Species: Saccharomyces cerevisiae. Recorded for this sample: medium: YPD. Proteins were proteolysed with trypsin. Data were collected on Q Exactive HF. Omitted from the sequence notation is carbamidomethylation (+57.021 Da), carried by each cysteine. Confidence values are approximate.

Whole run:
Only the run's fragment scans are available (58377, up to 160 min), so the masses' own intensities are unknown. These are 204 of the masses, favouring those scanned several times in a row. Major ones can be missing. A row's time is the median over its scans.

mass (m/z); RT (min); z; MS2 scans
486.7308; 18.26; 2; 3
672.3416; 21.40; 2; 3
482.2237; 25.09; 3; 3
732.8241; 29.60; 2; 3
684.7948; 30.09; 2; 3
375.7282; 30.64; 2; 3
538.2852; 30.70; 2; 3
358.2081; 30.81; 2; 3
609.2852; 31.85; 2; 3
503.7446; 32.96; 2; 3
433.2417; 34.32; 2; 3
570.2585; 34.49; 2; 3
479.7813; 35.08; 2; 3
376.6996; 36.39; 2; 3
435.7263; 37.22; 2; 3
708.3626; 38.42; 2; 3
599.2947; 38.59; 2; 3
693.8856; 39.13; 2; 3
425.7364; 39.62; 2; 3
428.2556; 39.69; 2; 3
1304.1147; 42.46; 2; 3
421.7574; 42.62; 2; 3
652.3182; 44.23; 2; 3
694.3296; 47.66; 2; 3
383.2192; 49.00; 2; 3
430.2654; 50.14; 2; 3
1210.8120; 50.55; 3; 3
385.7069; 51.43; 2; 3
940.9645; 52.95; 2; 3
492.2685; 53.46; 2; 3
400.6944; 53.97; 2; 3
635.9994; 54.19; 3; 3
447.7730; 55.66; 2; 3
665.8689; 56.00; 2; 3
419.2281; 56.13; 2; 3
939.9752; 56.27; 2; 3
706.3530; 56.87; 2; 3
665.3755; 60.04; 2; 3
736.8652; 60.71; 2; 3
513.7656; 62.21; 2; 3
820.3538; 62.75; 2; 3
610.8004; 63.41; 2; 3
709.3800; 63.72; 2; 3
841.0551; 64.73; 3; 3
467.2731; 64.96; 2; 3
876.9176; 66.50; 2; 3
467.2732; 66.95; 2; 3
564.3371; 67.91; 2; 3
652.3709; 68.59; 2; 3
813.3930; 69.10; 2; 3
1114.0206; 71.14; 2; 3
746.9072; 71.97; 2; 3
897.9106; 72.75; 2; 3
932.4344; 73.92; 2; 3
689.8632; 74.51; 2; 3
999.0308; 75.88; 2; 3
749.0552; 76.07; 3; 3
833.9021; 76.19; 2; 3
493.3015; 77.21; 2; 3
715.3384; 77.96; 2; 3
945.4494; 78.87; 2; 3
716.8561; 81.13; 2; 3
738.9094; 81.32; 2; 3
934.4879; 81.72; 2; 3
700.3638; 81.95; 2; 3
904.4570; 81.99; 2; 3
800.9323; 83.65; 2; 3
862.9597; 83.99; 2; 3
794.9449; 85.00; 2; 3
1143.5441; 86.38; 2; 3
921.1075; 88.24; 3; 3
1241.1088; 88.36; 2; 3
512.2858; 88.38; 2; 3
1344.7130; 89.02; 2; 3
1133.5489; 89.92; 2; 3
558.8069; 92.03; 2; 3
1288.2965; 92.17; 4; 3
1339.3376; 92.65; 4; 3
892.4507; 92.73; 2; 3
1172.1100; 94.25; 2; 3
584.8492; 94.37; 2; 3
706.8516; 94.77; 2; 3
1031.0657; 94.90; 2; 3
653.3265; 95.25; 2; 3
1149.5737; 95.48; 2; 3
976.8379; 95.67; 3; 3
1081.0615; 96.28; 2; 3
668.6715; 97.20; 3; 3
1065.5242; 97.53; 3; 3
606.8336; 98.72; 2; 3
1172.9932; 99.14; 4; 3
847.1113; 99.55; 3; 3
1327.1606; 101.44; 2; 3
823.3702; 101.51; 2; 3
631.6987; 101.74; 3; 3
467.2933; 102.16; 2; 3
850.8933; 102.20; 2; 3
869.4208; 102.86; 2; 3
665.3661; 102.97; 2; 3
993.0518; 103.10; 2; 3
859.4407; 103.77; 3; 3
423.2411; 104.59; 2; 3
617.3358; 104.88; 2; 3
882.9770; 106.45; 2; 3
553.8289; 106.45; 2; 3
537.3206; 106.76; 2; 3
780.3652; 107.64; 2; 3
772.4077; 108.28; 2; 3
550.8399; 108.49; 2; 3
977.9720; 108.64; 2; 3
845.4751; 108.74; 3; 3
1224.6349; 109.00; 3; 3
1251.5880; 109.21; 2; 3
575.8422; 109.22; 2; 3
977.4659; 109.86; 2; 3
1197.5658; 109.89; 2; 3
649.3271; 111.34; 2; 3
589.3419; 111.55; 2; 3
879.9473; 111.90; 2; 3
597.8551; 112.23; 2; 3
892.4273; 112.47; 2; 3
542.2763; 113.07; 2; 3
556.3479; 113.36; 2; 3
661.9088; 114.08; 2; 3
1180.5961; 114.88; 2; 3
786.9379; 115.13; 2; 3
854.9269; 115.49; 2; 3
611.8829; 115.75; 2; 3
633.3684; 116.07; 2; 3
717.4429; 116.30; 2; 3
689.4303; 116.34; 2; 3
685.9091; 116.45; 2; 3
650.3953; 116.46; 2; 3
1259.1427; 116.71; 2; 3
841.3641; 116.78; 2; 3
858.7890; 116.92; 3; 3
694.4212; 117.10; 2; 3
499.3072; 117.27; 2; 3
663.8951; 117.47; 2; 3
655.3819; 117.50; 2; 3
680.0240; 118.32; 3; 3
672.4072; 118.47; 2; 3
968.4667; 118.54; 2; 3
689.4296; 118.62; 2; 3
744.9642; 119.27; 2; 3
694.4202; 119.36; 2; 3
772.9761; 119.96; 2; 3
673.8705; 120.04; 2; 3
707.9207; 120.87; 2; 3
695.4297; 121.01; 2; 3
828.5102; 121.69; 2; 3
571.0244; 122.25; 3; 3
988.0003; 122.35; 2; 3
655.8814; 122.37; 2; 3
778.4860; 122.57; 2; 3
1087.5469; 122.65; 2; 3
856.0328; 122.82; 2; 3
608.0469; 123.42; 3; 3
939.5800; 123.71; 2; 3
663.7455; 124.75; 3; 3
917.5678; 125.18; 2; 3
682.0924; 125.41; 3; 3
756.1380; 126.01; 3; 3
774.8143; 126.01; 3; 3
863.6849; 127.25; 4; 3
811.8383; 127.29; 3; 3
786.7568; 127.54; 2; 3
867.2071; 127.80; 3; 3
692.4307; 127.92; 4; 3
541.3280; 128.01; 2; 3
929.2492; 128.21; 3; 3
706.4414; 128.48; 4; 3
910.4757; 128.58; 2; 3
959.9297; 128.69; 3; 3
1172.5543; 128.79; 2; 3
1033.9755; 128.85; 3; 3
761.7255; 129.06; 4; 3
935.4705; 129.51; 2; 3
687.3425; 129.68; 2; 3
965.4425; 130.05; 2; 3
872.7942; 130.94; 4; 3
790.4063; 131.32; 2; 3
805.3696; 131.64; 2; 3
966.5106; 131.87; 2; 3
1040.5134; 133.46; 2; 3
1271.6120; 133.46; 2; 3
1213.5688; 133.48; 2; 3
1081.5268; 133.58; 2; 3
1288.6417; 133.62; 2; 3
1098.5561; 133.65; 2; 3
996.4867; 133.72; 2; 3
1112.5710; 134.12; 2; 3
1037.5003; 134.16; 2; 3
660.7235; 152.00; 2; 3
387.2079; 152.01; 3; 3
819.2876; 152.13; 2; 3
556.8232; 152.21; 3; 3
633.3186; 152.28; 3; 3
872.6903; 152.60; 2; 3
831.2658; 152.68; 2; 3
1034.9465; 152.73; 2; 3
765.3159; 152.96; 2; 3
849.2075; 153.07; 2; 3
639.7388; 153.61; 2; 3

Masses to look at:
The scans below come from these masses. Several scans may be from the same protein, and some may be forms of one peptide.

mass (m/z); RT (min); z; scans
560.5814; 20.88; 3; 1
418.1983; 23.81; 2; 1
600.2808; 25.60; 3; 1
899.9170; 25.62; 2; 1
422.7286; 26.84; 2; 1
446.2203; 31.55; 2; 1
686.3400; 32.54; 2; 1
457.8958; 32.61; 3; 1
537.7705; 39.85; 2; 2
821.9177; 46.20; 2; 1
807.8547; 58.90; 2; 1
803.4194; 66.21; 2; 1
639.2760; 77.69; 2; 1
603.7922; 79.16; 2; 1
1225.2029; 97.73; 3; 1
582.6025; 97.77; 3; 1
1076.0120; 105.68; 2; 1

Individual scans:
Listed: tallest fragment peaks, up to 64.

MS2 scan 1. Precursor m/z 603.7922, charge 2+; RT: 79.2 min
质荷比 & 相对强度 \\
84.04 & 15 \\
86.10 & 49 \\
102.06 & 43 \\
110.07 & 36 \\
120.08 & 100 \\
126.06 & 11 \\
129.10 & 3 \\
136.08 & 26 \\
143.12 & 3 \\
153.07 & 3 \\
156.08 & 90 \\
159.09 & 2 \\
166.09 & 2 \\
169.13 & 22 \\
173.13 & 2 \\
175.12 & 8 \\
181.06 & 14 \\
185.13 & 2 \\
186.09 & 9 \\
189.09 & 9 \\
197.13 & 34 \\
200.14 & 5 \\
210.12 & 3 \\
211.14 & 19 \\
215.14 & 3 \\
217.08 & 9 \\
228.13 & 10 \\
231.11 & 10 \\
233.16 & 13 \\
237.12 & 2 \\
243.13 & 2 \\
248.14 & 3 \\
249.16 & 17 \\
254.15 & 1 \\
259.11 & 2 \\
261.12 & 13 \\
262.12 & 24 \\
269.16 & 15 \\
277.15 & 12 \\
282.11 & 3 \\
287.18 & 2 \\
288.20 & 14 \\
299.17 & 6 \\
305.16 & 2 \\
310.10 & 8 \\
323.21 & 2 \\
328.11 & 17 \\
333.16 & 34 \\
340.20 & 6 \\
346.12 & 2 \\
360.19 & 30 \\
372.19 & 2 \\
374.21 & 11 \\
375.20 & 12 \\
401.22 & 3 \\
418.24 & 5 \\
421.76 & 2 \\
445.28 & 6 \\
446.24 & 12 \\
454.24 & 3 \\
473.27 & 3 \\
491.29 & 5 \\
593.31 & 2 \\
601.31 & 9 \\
Top hit: ESEFLFNAIH
ID confidence: almost certain
Runners-up: n/a
Labelled peaks: imm. E-H2O (84.04), imm. L/I (86.10), a1 (102.06), imm. H (110.07), imm. F (120.08), y1 (156.08), int. AI (185.13), int. NA (186.09), a2 (189.09), b2 (217.08), int. FN (262.12), y2 (269.16), int. NAI (299.17), b3-H2O (328.11), int. FNA (333.16), y3 (340.20), b3 (346.12), int. LFN (375.20), int. LFNA (446.24), y4 (454.24), y5 (601.31)

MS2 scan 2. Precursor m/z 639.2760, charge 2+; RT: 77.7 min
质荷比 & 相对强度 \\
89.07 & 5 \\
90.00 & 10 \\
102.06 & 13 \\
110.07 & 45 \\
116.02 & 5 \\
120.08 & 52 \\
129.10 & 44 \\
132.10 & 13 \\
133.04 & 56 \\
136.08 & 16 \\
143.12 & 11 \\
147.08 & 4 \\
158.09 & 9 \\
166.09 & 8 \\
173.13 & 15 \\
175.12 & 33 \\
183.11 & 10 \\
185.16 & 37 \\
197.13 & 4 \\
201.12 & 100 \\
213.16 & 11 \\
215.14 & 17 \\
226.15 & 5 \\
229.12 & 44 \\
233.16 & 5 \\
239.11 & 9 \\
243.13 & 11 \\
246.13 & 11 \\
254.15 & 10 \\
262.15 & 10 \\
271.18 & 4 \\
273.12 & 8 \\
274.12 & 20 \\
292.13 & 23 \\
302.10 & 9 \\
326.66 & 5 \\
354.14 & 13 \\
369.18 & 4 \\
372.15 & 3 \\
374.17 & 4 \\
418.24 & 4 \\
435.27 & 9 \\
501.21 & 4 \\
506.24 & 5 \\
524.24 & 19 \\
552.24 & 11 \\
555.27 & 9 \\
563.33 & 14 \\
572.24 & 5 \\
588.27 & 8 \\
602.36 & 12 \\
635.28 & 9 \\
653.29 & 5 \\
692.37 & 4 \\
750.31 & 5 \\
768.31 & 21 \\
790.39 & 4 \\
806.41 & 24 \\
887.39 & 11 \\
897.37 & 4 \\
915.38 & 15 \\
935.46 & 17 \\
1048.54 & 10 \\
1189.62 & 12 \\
Top hit: DEGLHTDFACL
ID confidence: almost certain
Runners-up: n/a
Labelled peaks: imm. E (102.06), imm. H (110.07), imm. F (120.08), y1 (132.10), imm. C(cam) (133.04), y2-H2O (274.12), y2 (292.13), b3 (302.10), int. HTD (354.14), int. HTDF (501.21), a5 (524.24), b5 (552.24), b6-H2O (635.28), b6 (653.29), b7-H2O (750.31), b7 (768.31), a8 (887.39), b8-H2O (897.37), b8 (915.38)

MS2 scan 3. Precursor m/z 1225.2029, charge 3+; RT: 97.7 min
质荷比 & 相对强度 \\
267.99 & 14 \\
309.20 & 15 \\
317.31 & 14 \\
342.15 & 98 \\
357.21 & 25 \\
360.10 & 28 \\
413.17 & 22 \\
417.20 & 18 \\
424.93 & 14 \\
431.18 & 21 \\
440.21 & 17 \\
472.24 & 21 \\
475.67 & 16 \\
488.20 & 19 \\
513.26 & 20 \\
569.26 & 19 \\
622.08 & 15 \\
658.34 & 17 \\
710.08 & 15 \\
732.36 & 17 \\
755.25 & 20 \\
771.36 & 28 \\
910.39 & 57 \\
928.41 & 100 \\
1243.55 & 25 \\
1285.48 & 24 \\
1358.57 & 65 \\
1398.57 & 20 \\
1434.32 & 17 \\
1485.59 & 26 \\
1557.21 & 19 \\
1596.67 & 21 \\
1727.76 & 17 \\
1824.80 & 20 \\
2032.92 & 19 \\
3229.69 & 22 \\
Top hit: none found

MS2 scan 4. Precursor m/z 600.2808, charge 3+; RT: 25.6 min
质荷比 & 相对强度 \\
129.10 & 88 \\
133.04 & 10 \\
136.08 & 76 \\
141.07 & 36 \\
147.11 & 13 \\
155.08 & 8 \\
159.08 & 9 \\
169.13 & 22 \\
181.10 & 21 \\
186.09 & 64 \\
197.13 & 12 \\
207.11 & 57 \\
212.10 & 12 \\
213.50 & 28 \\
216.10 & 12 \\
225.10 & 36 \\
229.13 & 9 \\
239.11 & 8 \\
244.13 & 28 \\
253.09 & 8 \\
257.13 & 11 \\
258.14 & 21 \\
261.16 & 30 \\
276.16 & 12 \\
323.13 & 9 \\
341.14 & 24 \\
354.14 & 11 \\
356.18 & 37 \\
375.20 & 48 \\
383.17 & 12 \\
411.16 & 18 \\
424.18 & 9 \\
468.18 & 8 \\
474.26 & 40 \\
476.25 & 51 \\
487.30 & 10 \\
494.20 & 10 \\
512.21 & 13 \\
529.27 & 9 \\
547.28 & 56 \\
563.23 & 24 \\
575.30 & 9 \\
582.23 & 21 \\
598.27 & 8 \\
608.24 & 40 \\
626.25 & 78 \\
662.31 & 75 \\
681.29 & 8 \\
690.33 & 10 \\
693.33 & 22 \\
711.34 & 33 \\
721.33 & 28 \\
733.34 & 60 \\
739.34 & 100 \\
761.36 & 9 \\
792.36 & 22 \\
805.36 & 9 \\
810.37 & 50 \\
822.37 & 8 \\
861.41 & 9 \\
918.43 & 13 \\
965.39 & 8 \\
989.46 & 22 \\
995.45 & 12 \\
Top hit: ASDHTNIAAGGAADATNNK
ID confidence: almost certain
Runners-up: n/a
Labelled peaks: y1-H2O (129.10), b2-H2O (141.07), y1 (147.11), b2 (159.08), int. AGG (186.09), int. TN (216.10), int. DH-CO (225.10), int. HT (239.11), y2-NH3 (244.13), int. DH (253.09), int. AAGG (257.13), y2 (261.16), int. DHT (354.14), y3 (375.20), a4 (383.17), b4 (411.16), int. DHTN (468.18), y4 (476.25), b5-H2O (494.20), b5 (512.21), y5-H2O (529.27), y5 (547.28), b6-H2O (608.24), b6 (626.25), y6 (662.31), a7 (711.34), b7-H2O (721.33), y7 (733.34), b7 (739.34), b8-H2O (792.36), b8 (810.37), y9 (861.41), y10 (918.43), y11 (989.46), b11 (995.45)

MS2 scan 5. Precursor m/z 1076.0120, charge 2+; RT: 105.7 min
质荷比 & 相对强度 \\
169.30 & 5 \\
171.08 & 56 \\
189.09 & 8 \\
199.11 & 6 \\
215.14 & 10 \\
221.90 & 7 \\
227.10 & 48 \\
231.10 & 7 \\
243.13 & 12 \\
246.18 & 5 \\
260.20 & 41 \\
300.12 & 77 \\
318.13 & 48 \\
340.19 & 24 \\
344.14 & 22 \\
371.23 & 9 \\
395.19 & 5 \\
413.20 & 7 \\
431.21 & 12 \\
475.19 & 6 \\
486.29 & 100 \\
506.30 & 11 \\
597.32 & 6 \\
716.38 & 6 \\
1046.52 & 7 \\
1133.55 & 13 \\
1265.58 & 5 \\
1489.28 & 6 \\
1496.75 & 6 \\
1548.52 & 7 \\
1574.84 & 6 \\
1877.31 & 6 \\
Top hit: STEILDDLMSGSWTEPEIK
ID confidence: highly likely
Runners-up: n/a
Labelled peaks: b2-H2O (171.08), b2 (189.09), int. EP-CO (199.11), int. EI-CO (215.14), int. EP (227.10), int. TE (231.10), int. EI (243.13), y2 (260.20), b3-H2O (300.12), b3 (318.13), int. PEI (340.19), int. LDD (344.14), y3-H2O (371.23), b4-H2O (413.20), b4 (431.21), int. DDLM (475.19), y4 (486.29), y5-H2O (597.32), y6 (716.38), y9 (1046.52), y10 (1133.55)

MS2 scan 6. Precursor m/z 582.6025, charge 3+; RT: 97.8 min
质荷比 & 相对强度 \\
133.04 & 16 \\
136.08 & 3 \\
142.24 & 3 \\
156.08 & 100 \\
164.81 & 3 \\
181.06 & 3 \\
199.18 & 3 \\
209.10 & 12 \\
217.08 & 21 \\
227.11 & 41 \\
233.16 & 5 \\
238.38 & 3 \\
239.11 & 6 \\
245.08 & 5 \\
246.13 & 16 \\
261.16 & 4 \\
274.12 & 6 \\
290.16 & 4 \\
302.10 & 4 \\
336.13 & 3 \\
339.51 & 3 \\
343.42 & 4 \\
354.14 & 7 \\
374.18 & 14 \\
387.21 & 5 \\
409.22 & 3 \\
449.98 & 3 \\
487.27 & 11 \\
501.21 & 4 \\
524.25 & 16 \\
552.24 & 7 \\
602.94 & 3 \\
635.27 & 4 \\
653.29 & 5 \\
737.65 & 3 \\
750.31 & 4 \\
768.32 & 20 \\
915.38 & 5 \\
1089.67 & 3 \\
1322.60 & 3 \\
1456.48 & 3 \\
Compared with scan 2, this peptide measures about 468.25 Da heavier. Recurring here: scan 2's b3, b5, b6, b7 and b8.
Top hit: DEGLHTDFACLLFAH
ID confidence: almost certain
Runners-up: n/a
Labelled peaks: imm. C(cam) (133.04), y1 (156.08), y2-H2O (209.10), a2 (217.08), y2 (227.11), int. LF-CO (233.16), int. HT (239.11), b2 (245.08), int. CL-CO (246.13), int. LF (261.16), int. CL (274.12), b3 (302.10), int. HTD-H2O (336.13), int. HTD (354.14), y3 (374.18), int. CLL (387.21), int. GLHT (409.22), y4 (487.27), int. HTDF (501.21), a5 (524.25), b5 (552.24), b6-H2O (635.27), b6 (653.29), b7-H2O (750.31), b7 (768.32), b8 (915.38)

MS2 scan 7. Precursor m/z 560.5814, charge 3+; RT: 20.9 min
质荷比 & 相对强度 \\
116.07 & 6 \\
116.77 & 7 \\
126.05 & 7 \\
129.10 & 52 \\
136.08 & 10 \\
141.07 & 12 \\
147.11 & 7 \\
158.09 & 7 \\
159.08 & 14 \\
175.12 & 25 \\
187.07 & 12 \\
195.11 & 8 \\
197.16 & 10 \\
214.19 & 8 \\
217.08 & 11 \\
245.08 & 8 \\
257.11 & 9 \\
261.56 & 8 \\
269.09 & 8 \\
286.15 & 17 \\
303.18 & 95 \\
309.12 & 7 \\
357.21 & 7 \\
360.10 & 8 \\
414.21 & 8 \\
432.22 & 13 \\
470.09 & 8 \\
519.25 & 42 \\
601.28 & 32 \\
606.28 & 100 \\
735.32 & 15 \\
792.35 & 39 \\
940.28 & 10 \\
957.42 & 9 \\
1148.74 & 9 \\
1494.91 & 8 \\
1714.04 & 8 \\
Top hit: KLDEDEGTGESSEQR
ID confidence: almost certain
Runners-up: n/a
Labelled peaks: int. GT-H2O (141.07), y1-NH3 (158.09), int. GT (159.08), y1 (175.12), int. EG (187.07), a2 (214.19), int. ES (217.08), int. DE (245.08), y2-NH3 (286.15), y2 (303.18), b3 (357.21), int. DED (360.10), y3-H2O (414.21), y3 (432.22), y4 (519.25), b5 (601.28), y5 (606.28), y6 (735.32), y7 (792.35)

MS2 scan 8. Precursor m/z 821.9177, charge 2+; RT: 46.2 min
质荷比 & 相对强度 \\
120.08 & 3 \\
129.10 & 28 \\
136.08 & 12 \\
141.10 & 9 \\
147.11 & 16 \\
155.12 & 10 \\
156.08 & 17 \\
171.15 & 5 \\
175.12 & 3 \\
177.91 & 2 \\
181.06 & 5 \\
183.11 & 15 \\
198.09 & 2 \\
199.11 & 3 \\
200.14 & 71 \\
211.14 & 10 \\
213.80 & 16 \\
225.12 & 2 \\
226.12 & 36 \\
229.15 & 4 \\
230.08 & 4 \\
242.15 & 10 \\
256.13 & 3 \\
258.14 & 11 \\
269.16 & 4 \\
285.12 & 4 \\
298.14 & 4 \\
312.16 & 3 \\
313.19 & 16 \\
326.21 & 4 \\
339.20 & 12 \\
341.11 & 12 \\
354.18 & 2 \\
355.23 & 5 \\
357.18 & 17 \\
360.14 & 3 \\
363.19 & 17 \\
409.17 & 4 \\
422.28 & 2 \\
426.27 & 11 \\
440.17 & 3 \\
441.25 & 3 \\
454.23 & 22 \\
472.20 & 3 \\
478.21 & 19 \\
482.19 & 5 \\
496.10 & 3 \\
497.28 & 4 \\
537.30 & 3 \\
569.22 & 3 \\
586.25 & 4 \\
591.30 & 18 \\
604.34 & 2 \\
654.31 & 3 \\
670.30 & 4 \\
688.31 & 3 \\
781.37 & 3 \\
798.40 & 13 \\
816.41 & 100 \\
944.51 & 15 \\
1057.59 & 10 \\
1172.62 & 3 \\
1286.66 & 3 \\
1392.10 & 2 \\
Top hit: NLENDLKPQIDSEK
ID confidence: almost certain
Runners-up: n/a
Labelled peaks: y1-H2O (129.10), y1 (147.11), a2 (200.14), int. PQ (226.12), int. ND (230.08), int. QI (242.15), y2-H2O (258.14), int. PQI (339.20), b3 (357.18), y3 (363.19), b8-NH3++ (454.23), int. LEND (472.20), y4 (478.21), b5-NH3 (569.22), b5 (586.25), y5 (591.30), int. PQIDSE (670.30), y7-H2O (798.40), y7 (816.41), y8 (944.51), y9 (1057.59), y10 (1172.62), y11 (1286.66)

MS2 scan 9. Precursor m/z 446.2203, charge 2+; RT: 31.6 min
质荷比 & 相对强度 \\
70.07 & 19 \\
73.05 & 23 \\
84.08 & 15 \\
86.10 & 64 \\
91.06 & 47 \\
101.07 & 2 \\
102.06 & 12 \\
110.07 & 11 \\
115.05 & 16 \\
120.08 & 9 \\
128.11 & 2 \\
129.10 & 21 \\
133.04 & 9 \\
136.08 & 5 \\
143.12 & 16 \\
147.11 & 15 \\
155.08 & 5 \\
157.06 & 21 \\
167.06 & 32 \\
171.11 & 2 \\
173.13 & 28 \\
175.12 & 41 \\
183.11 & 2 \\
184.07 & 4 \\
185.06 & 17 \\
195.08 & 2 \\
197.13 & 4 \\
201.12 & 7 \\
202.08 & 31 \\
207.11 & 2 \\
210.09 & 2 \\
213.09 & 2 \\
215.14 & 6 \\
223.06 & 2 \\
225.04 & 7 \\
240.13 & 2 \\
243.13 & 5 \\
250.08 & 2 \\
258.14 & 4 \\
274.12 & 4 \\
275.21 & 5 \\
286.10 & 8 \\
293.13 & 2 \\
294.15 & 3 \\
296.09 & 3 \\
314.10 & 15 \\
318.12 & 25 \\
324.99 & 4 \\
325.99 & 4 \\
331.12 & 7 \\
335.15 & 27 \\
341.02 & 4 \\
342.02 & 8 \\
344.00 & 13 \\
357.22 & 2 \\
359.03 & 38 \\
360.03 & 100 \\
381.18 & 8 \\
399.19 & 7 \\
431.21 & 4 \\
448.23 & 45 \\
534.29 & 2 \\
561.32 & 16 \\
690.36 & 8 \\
Top hit: SNELICR
ID confidence: almost certain
Runners-up: n/a
Labelled peaks: imm. L/I (86.10), imm. E (102.06), imm. C(cam) (133.04), y1 (175.12), b2-H2O (184.07), b2-NH3 (185.06), b2 (202.08), b3-NH3 (314.10), y2-NH3 (318.12), b3 (331.12), y2 (335.15), y3-NH3 (431.21), y3 (448.23), y4 (561.32), y5 (690.36)

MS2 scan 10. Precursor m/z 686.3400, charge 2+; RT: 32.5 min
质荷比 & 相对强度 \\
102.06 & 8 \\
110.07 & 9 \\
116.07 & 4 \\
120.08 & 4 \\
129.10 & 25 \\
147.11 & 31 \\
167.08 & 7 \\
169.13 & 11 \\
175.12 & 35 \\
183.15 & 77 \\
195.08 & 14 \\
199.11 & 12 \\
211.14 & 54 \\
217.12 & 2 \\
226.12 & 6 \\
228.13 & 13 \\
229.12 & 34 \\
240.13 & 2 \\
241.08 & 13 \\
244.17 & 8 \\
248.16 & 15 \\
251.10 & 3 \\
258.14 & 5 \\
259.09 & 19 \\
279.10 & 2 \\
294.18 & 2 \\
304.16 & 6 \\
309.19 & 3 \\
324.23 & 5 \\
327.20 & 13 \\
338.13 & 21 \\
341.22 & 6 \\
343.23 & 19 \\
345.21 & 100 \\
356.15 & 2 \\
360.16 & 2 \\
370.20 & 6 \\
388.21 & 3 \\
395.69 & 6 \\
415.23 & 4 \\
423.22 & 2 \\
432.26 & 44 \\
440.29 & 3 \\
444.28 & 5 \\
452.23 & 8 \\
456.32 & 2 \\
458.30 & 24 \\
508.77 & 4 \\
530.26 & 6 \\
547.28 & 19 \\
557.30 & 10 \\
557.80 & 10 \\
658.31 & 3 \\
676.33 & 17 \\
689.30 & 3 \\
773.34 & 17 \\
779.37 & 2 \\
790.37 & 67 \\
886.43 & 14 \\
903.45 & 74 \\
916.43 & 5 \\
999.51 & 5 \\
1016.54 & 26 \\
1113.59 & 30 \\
Top hit: EEPLLNEDKER
ID confidence: almost certain
Runners-up: n/a
Labelled peaks: a1 (102.06), y1 (175.12), int. PL-CO (183.15), int. PL (211.14), int. LN (228.13), int. KE-H2O (240.13), b2-H2O (241.08), int. KE (258.14), b2 (259.09), y2 (304.16), int. PLL (324.23), b3-H2O (338.13), int. LLN (341.22), b3 (356.15), y6++ (395.69), y3-NH3 (415.23), y3 (432.26), y7++ (452.23), y8++ (508.77), y4-NH3 (530.26), y4 (547.28), y9++ (557.30), y9++ iso1 (557.80), y5-H2O (658.31), y5 (676.33), y6-NH3 (773.34), y6 (790.37), y7-NH3 (886.43), y7 (903.45), y8-NH3 (999.51), y8 (1016.54), y9 (1113.59)

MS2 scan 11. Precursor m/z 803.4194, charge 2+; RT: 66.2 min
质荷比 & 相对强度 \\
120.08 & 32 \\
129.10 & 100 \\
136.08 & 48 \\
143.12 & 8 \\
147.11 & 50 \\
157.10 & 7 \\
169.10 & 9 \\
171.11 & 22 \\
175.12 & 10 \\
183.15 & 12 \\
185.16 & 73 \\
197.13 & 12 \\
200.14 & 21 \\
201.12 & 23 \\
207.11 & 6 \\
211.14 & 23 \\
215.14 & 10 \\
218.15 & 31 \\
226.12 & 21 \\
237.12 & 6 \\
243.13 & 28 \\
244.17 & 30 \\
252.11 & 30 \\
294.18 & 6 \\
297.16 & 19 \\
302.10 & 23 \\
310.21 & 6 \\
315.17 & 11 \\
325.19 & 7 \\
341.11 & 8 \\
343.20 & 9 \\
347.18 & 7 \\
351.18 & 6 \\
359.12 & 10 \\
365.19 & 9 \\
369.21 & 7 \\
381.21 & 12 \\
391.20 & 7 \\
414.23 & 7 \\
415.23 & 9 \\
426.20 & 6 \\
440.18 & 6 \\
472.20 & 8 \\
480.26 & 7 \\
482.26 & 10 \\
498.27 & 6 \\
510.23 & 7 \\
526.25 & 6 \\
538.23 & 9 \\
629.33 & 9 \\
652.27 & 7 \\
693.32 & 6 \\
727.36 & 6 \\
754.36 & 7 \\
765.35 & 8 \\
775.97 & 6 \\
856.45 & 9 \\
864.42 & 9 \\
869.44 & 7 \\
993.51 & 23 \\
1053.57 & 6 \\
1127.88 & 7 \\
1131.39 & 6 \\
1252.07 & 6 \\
Top hit: unidentified

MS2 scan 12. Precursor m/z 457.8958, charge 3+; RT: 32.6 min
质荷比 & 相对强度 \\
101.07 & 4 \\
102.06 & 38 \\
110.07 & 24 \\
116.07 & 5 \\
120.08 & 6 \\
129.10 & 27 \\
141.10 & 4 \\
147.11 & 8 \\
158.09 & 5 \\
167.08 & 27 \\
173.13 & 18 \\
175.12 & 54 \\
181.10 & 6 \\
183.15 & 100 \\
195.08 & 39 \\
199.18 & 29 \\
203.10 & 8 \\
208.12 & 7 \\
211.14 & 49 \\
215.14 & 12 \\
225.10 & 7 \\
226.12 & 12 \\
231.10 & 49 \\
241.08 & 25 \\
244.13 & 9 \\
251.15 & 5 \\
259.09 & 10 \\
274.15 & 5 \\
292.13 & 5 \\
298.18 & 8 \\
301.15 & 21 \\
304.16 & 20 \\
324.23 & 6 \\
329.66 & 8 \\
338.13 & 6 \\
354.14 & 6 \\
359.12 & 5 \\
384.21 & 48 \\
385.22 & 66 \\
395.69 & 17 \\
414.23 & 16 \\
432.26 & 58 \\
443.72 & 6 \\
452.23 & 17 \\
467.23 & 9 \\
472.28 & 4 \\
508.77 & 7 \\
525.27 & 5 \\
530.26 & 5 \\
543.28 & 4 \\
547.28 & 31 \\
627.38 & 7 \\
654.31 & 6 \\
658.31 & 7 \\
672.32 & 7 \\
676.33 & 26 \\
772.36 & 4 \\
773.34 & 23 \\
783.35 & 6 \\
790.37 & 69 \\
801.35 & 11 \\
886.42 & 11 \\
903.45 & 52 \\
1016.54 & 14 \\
Same neutral mass as scan 10, at another charge and at about the same time. Recurring here: that scan's y4, y5, y6, y6++, y7, y7++, y8 and y8++.
Top hit: EEPLLNEDKER
ID confidence: almost certain
Runners-up: n/a
Labelled peaks: a1 (102.06), y1-NH3 (158.09), y1 (175.12), int. PL-CO (183.15), y3-NH3++ (208.12), int. PL (211.14), a2 (231.10), b2-H2O (241.08), int. DK (244.13), b2 (259.09), y4++ (274.15), y2 (304.16), int. PLL (324.23), y5-H2O++ (329.66), b3-H2O (338.13), int. NED (359.12), y6++ (395.69), y3 (432.26), y7-NH3++ (443.72), y7++ (452.23), y8++ (508.77), y4-NH3 (530.26), y4 (547.28), y5-H2O (658.31), y5 (676.33), y6-H2O (772.36), y6-NH3 (773.34), y6 (790.37), y7-NH3 (886.42), y7 (903.45), y8 (1016.54)

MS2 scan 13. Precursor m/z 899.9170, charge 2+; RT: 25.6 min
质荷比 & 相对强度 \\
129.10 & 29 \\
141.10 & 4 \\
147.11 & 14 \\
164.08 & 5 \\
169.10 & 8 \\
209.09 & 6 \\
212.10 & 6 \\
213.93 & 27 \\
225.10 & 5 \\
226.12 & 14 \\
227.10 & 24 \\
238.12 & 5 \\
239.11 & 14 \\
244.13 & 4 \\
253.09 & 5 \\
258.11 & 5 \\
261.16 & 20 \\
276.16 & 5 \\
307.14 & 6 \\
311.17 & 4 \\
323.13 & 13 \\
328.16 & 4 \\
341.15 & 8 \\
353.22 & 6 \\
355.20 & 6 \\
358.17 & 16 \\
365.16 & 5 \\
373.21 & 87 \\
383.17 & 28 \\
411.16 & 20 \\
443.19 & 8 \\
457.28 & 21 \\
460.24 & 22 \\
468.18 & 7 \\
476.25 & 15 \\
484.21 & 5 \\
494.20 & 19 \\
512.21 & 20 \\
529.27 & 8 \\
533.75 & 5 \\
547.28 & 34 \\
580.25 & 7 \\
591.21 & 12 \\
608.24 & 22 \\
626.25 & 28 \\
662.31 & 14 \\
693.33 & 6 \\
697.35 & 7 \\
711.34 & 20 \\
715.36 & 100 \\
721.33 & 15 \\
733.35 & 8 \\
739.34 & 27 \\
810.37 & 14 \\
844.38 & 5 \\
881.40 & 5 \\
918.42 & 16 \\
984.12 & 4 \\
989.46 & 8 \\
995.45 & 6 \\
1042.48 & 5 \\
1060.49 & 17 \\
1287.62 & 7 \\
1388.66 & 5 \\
Same neutral mass as scan 4, at another charge and at about the same time. Recurring here: that scan's y1, y2, y4, y5, y6, y7, y10 and y11.
Top hit: ASDHTNIAAGGAADATNNK
ID confidence: almost certain
Runners-up: n/a
Labelled peaks: y1-H2O (129.10), y1 (147.11), int. DH-CO (225.10), int. HT (239.11), y2-NH3 (244.13), int. DH (253.09), int. AAD (258.11), y2 (261.16), y3-NH3 (358.17), a4 (383.17), b4 (411.16), int. DHTN (468.18), y4 (476.25), a5 (484.21), b5-H2O (494.20), b5 (512.21), y5-H2O (529.27), b12++ (533.75), y5 (547.28), b6-H2O (608.24), b6 (626.25), y6 (662.31), a7 (711.34), b7-H2O (721.33), y7 (733.35), b7 (739.34), b8 (810.37), y9-NH3 (844.38), b9 (881.40), y10 (918.42), y11 (989.46), b11 (995.45), y12-H2O (1042.48), y12 (1060.49), y14 (1287.62), y15 (1388.66)

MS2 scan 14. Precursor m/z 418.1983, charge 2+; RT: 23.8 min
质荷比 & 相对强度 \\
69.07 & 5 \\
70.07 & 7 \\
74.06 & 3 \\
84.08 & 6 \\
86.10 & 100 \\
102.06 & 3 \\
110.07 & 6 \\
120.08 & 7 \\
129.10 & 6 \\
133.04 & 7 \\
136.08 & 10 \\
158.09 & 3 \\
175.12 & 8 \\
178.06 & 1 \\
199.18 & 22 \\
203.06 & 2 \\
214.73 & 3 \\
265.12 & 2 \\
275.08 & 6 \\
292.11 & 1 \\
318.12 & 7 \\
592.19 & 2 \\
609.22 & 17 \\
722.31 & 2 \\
Top hit: IIGGCCR
ID confidence: almost certain
Runners-up: n/a
Labelled peaks: imm. L/I (86.10), imm. C(cam) (133.04), y1-NH3 (158.09), y1 (175.12), a2 (199.18), int. GGC (275.08), y2-NH3 (318.12), y5-NH3 (592.19), y5 (609.22), y6 (722.31)

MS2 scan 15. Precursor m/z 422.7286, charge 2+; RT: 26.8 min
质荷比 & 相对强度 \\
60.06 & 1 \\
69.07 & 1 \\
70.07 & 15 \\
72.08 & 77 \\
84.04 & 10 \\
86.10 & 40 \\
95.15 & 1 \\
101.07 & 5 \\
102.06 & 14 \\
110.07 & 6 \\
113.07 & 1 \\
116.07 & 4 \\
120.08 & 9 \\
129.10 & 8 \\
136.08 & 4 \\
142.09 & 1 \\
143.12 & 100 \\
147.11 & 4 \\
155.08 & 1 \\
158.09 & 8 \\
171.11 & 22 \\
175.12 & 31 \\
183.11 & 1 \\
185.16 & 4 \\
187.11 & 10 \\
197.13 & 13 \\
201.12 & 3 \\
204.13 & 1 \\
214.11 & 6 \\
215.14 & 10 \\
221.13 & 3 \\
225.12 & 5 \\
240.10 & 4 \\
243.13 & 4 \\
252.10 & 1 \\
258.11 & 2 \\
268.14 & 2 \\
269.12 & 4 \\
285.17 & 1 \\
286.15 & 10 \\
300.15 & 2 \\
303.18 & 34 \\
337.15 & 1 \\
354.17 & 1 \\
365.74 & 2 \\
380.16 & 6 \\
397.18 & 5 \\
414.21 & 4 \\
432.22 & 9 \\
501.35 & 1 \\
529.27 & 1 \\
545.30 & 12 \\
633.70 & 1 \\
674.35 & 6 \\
Top hit: AVEIEQR
ID confidence: almost certain
Runners-up: n/a
Labelled peaks: imm. V (72.08), imm. E-H2O (84.04), imm. L/I (86.10), imm. Q (101.07), imm. E (102.06), a2 (143.12), y1-NH3 (158.09), b2 (171.11), y1 (175.12), int. EI-CO (215.14), int. EI-H2O (225.12), int. EQ-H2O (240.10), int. EI (243.13), int. EQ (258.11), y2-H2O (285.17), y2-NH3 (286.15), b3 (300.15), y2 (303.18), y3-H2O (414.21), y3 (432.22), y4 (545.30), y5 (674.35)

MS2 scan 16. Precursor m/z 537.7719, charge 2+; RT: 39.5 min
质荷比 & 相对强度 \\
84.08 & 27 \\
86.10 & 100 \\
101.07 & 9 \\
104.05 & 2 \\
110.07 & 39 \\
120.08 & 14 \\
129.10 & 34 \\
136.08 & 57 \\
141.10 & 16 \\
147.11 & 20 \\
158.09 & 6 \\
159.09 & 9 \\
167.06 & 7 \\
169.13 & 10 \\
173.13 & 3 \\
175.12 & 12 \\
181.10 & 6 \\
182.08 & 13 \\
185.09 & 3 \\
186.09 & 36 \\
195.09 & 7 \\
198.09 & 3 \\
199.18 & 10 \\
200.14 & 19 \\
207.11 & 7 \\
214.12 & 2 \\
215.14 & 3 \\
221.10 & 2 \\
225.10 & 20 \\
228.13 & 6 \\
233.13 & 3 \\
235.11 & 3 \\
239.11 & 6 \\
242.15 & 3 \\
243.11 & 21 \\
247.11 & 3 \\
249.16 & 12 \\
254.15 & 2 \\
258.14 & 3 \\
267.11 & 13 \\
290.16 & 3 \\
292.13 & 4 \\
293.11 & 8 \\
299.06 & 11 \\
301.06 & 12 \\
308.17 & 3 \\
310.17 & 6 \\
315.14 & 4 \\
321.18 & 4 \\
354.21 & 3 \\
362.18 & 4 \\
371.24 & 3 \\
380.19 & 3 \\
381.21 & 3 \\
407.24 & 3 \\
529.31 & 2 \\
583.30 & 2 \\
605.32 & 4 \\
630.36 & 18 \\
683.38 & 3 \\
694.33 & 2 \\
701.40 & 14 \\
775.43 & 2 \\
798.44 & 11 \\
Top hit: HEIWQAYK
ID confidence: about even
Runners-up: n/a
Labelled peaks: imm. K-NH3 (84.08), imm. L/I (86.10), imm. Q (101.07), imm. H (110.07), y1-H2O (129.10), imm. Y (136.08), y1 (147.11), imm. W (159.09), a2 (239.11), b2 (267.11), y2 (310.17), b3-H2O (362.18), b3 (380.19), y3 (381.21), b5 (694.33)

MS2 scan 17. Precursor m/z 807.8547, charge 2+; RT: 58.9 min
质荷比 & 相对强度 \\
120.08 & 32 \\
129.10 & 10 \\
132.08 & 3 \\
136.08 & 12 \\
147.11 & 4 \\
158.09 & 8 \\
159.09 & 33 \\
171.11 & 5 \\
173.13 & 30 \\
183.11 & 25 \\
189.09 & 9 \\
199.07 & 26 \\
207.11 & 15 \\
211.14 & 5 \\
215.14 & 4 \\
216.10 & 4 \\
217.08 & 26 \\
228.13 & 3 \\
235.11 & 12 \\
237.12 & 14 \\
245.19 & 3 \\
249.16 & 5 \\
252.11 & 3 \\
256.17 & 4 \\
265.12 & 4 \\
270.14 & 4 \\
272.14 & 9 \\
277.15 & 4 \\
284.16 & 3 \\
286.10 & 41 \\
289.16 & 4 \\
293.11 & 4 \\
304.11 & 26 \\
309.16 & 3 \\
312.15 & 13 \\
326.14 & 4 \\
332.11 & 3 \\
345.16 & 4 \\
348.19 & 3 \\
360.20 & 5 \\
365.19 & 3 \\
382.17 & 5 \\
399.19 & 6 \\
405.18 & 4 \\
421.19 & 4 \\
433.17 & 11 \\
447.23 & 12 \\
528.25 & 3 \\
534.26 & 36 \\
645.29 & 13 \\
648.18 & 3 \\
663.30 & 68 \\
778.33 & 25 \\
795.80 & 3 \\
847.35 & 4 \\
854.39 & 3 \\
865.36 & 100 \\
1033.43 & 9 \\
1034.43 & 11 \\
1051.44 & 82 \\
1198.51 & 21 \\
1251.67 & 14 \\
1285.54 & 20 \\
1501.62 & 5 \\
Top hit: ISESFWSDESSANR
ID confidence: almost certain
Runners-up: n/a
Labelled peaks: imm. F (120.08), y1-NH3 (158.09), imm. W (159.09), a2 (173.13), b2-H2O (183.11), int. SE-CO (189.09), int. SE-H2O (199.07), int. SF-CO (207.11), int. SE (217.08), int. SF (235.11), y2-NH3 (272.14), int. SES-H2O (286.10), y2 (289.16), int. SES (304.11), b3-H2O (312.15), int. SDE (332.11), y3 (360.20), b4-H2O (399.19), int. SFW (421.19), y4 (447.23), y5 (534.26), y6-H2O (645.29), y6 (663.30), y7 (778.33), y8-H2O (847.35), y8 (865.36), y9-H2O (1033.43), y9-H2O iso1 (1034.43), y9 (1051.44), y10 (1198.51), y11 (1285.54), y13 (1501.62)

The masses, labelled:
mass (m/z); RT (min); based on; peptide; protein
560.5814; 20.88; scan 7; KLDEDEGTGESSEQR; UTP9
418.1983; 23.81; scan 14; IIGGCCR; SAM4 (or a close relative)
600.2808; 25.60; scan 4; ASDHTNIAAGGAADATNNK; YKL063C
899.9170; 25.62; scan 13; ASDHTNIAAGGAADATNNK; YKL063C
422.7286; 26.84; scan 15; AVEIEQR; RNR2
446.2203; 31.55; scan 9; SNELICR; RNR2
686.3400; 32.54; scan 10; EEPLLNEDKER; RNR2
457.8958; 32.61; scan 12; EEPLLNEDKER; RNR2
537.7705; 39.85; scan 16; HEIWQAYK (only a guess); RNR2, if the peptide is right
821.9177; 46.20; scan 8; NLENDLKPQIDSEK; YKL063C
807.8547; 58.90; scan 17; ISESFWSDESSANR; SAM4
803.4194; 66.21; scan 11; unknown; -
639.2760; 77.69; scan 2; DEGLHTDFACL; RNR2
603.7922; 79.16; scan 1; ESEFLFNAIH; RNR2
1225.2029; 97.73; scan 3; unknown; -
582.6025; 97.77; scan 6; DEGLHTDFACLLFAH; RNR2
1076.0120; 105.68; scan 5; STEILDDLMSGSWTEPEIK; UTP9

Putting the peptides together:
- Scans 1, 2, 6, 9, 10, 12 and 15: 6 peptides of Ribonucleoside-diphosphate reductase small chain 1 (RNR2, P09938). These scans cover residues 75-85, 196-205, 265-286 and 303-309 of its 399 residues. Scan 16 may belong here too.
- Scans 4, 8 and 13: 2 peptides of Uncharacterized protein YKL063C (YKL063C, P35725). These scans cover residues 77-95 and 119-132 of its 167 residues.
- Scans 5 and 7: 2 peptides of U3 small nucleolar RNA-associated protein 9 (UTP9, P38882). These scans cover residues 83-97 and 399-417 of its 575 residues.
- Scans 14 and 17: 2 peptides of Homocysteine S-methyltransferase 2 (SAM4, Q08985). These scans cover residues 46-59 and 302-308 of its 325 residues. 1 of the peptides could also come from a close relative.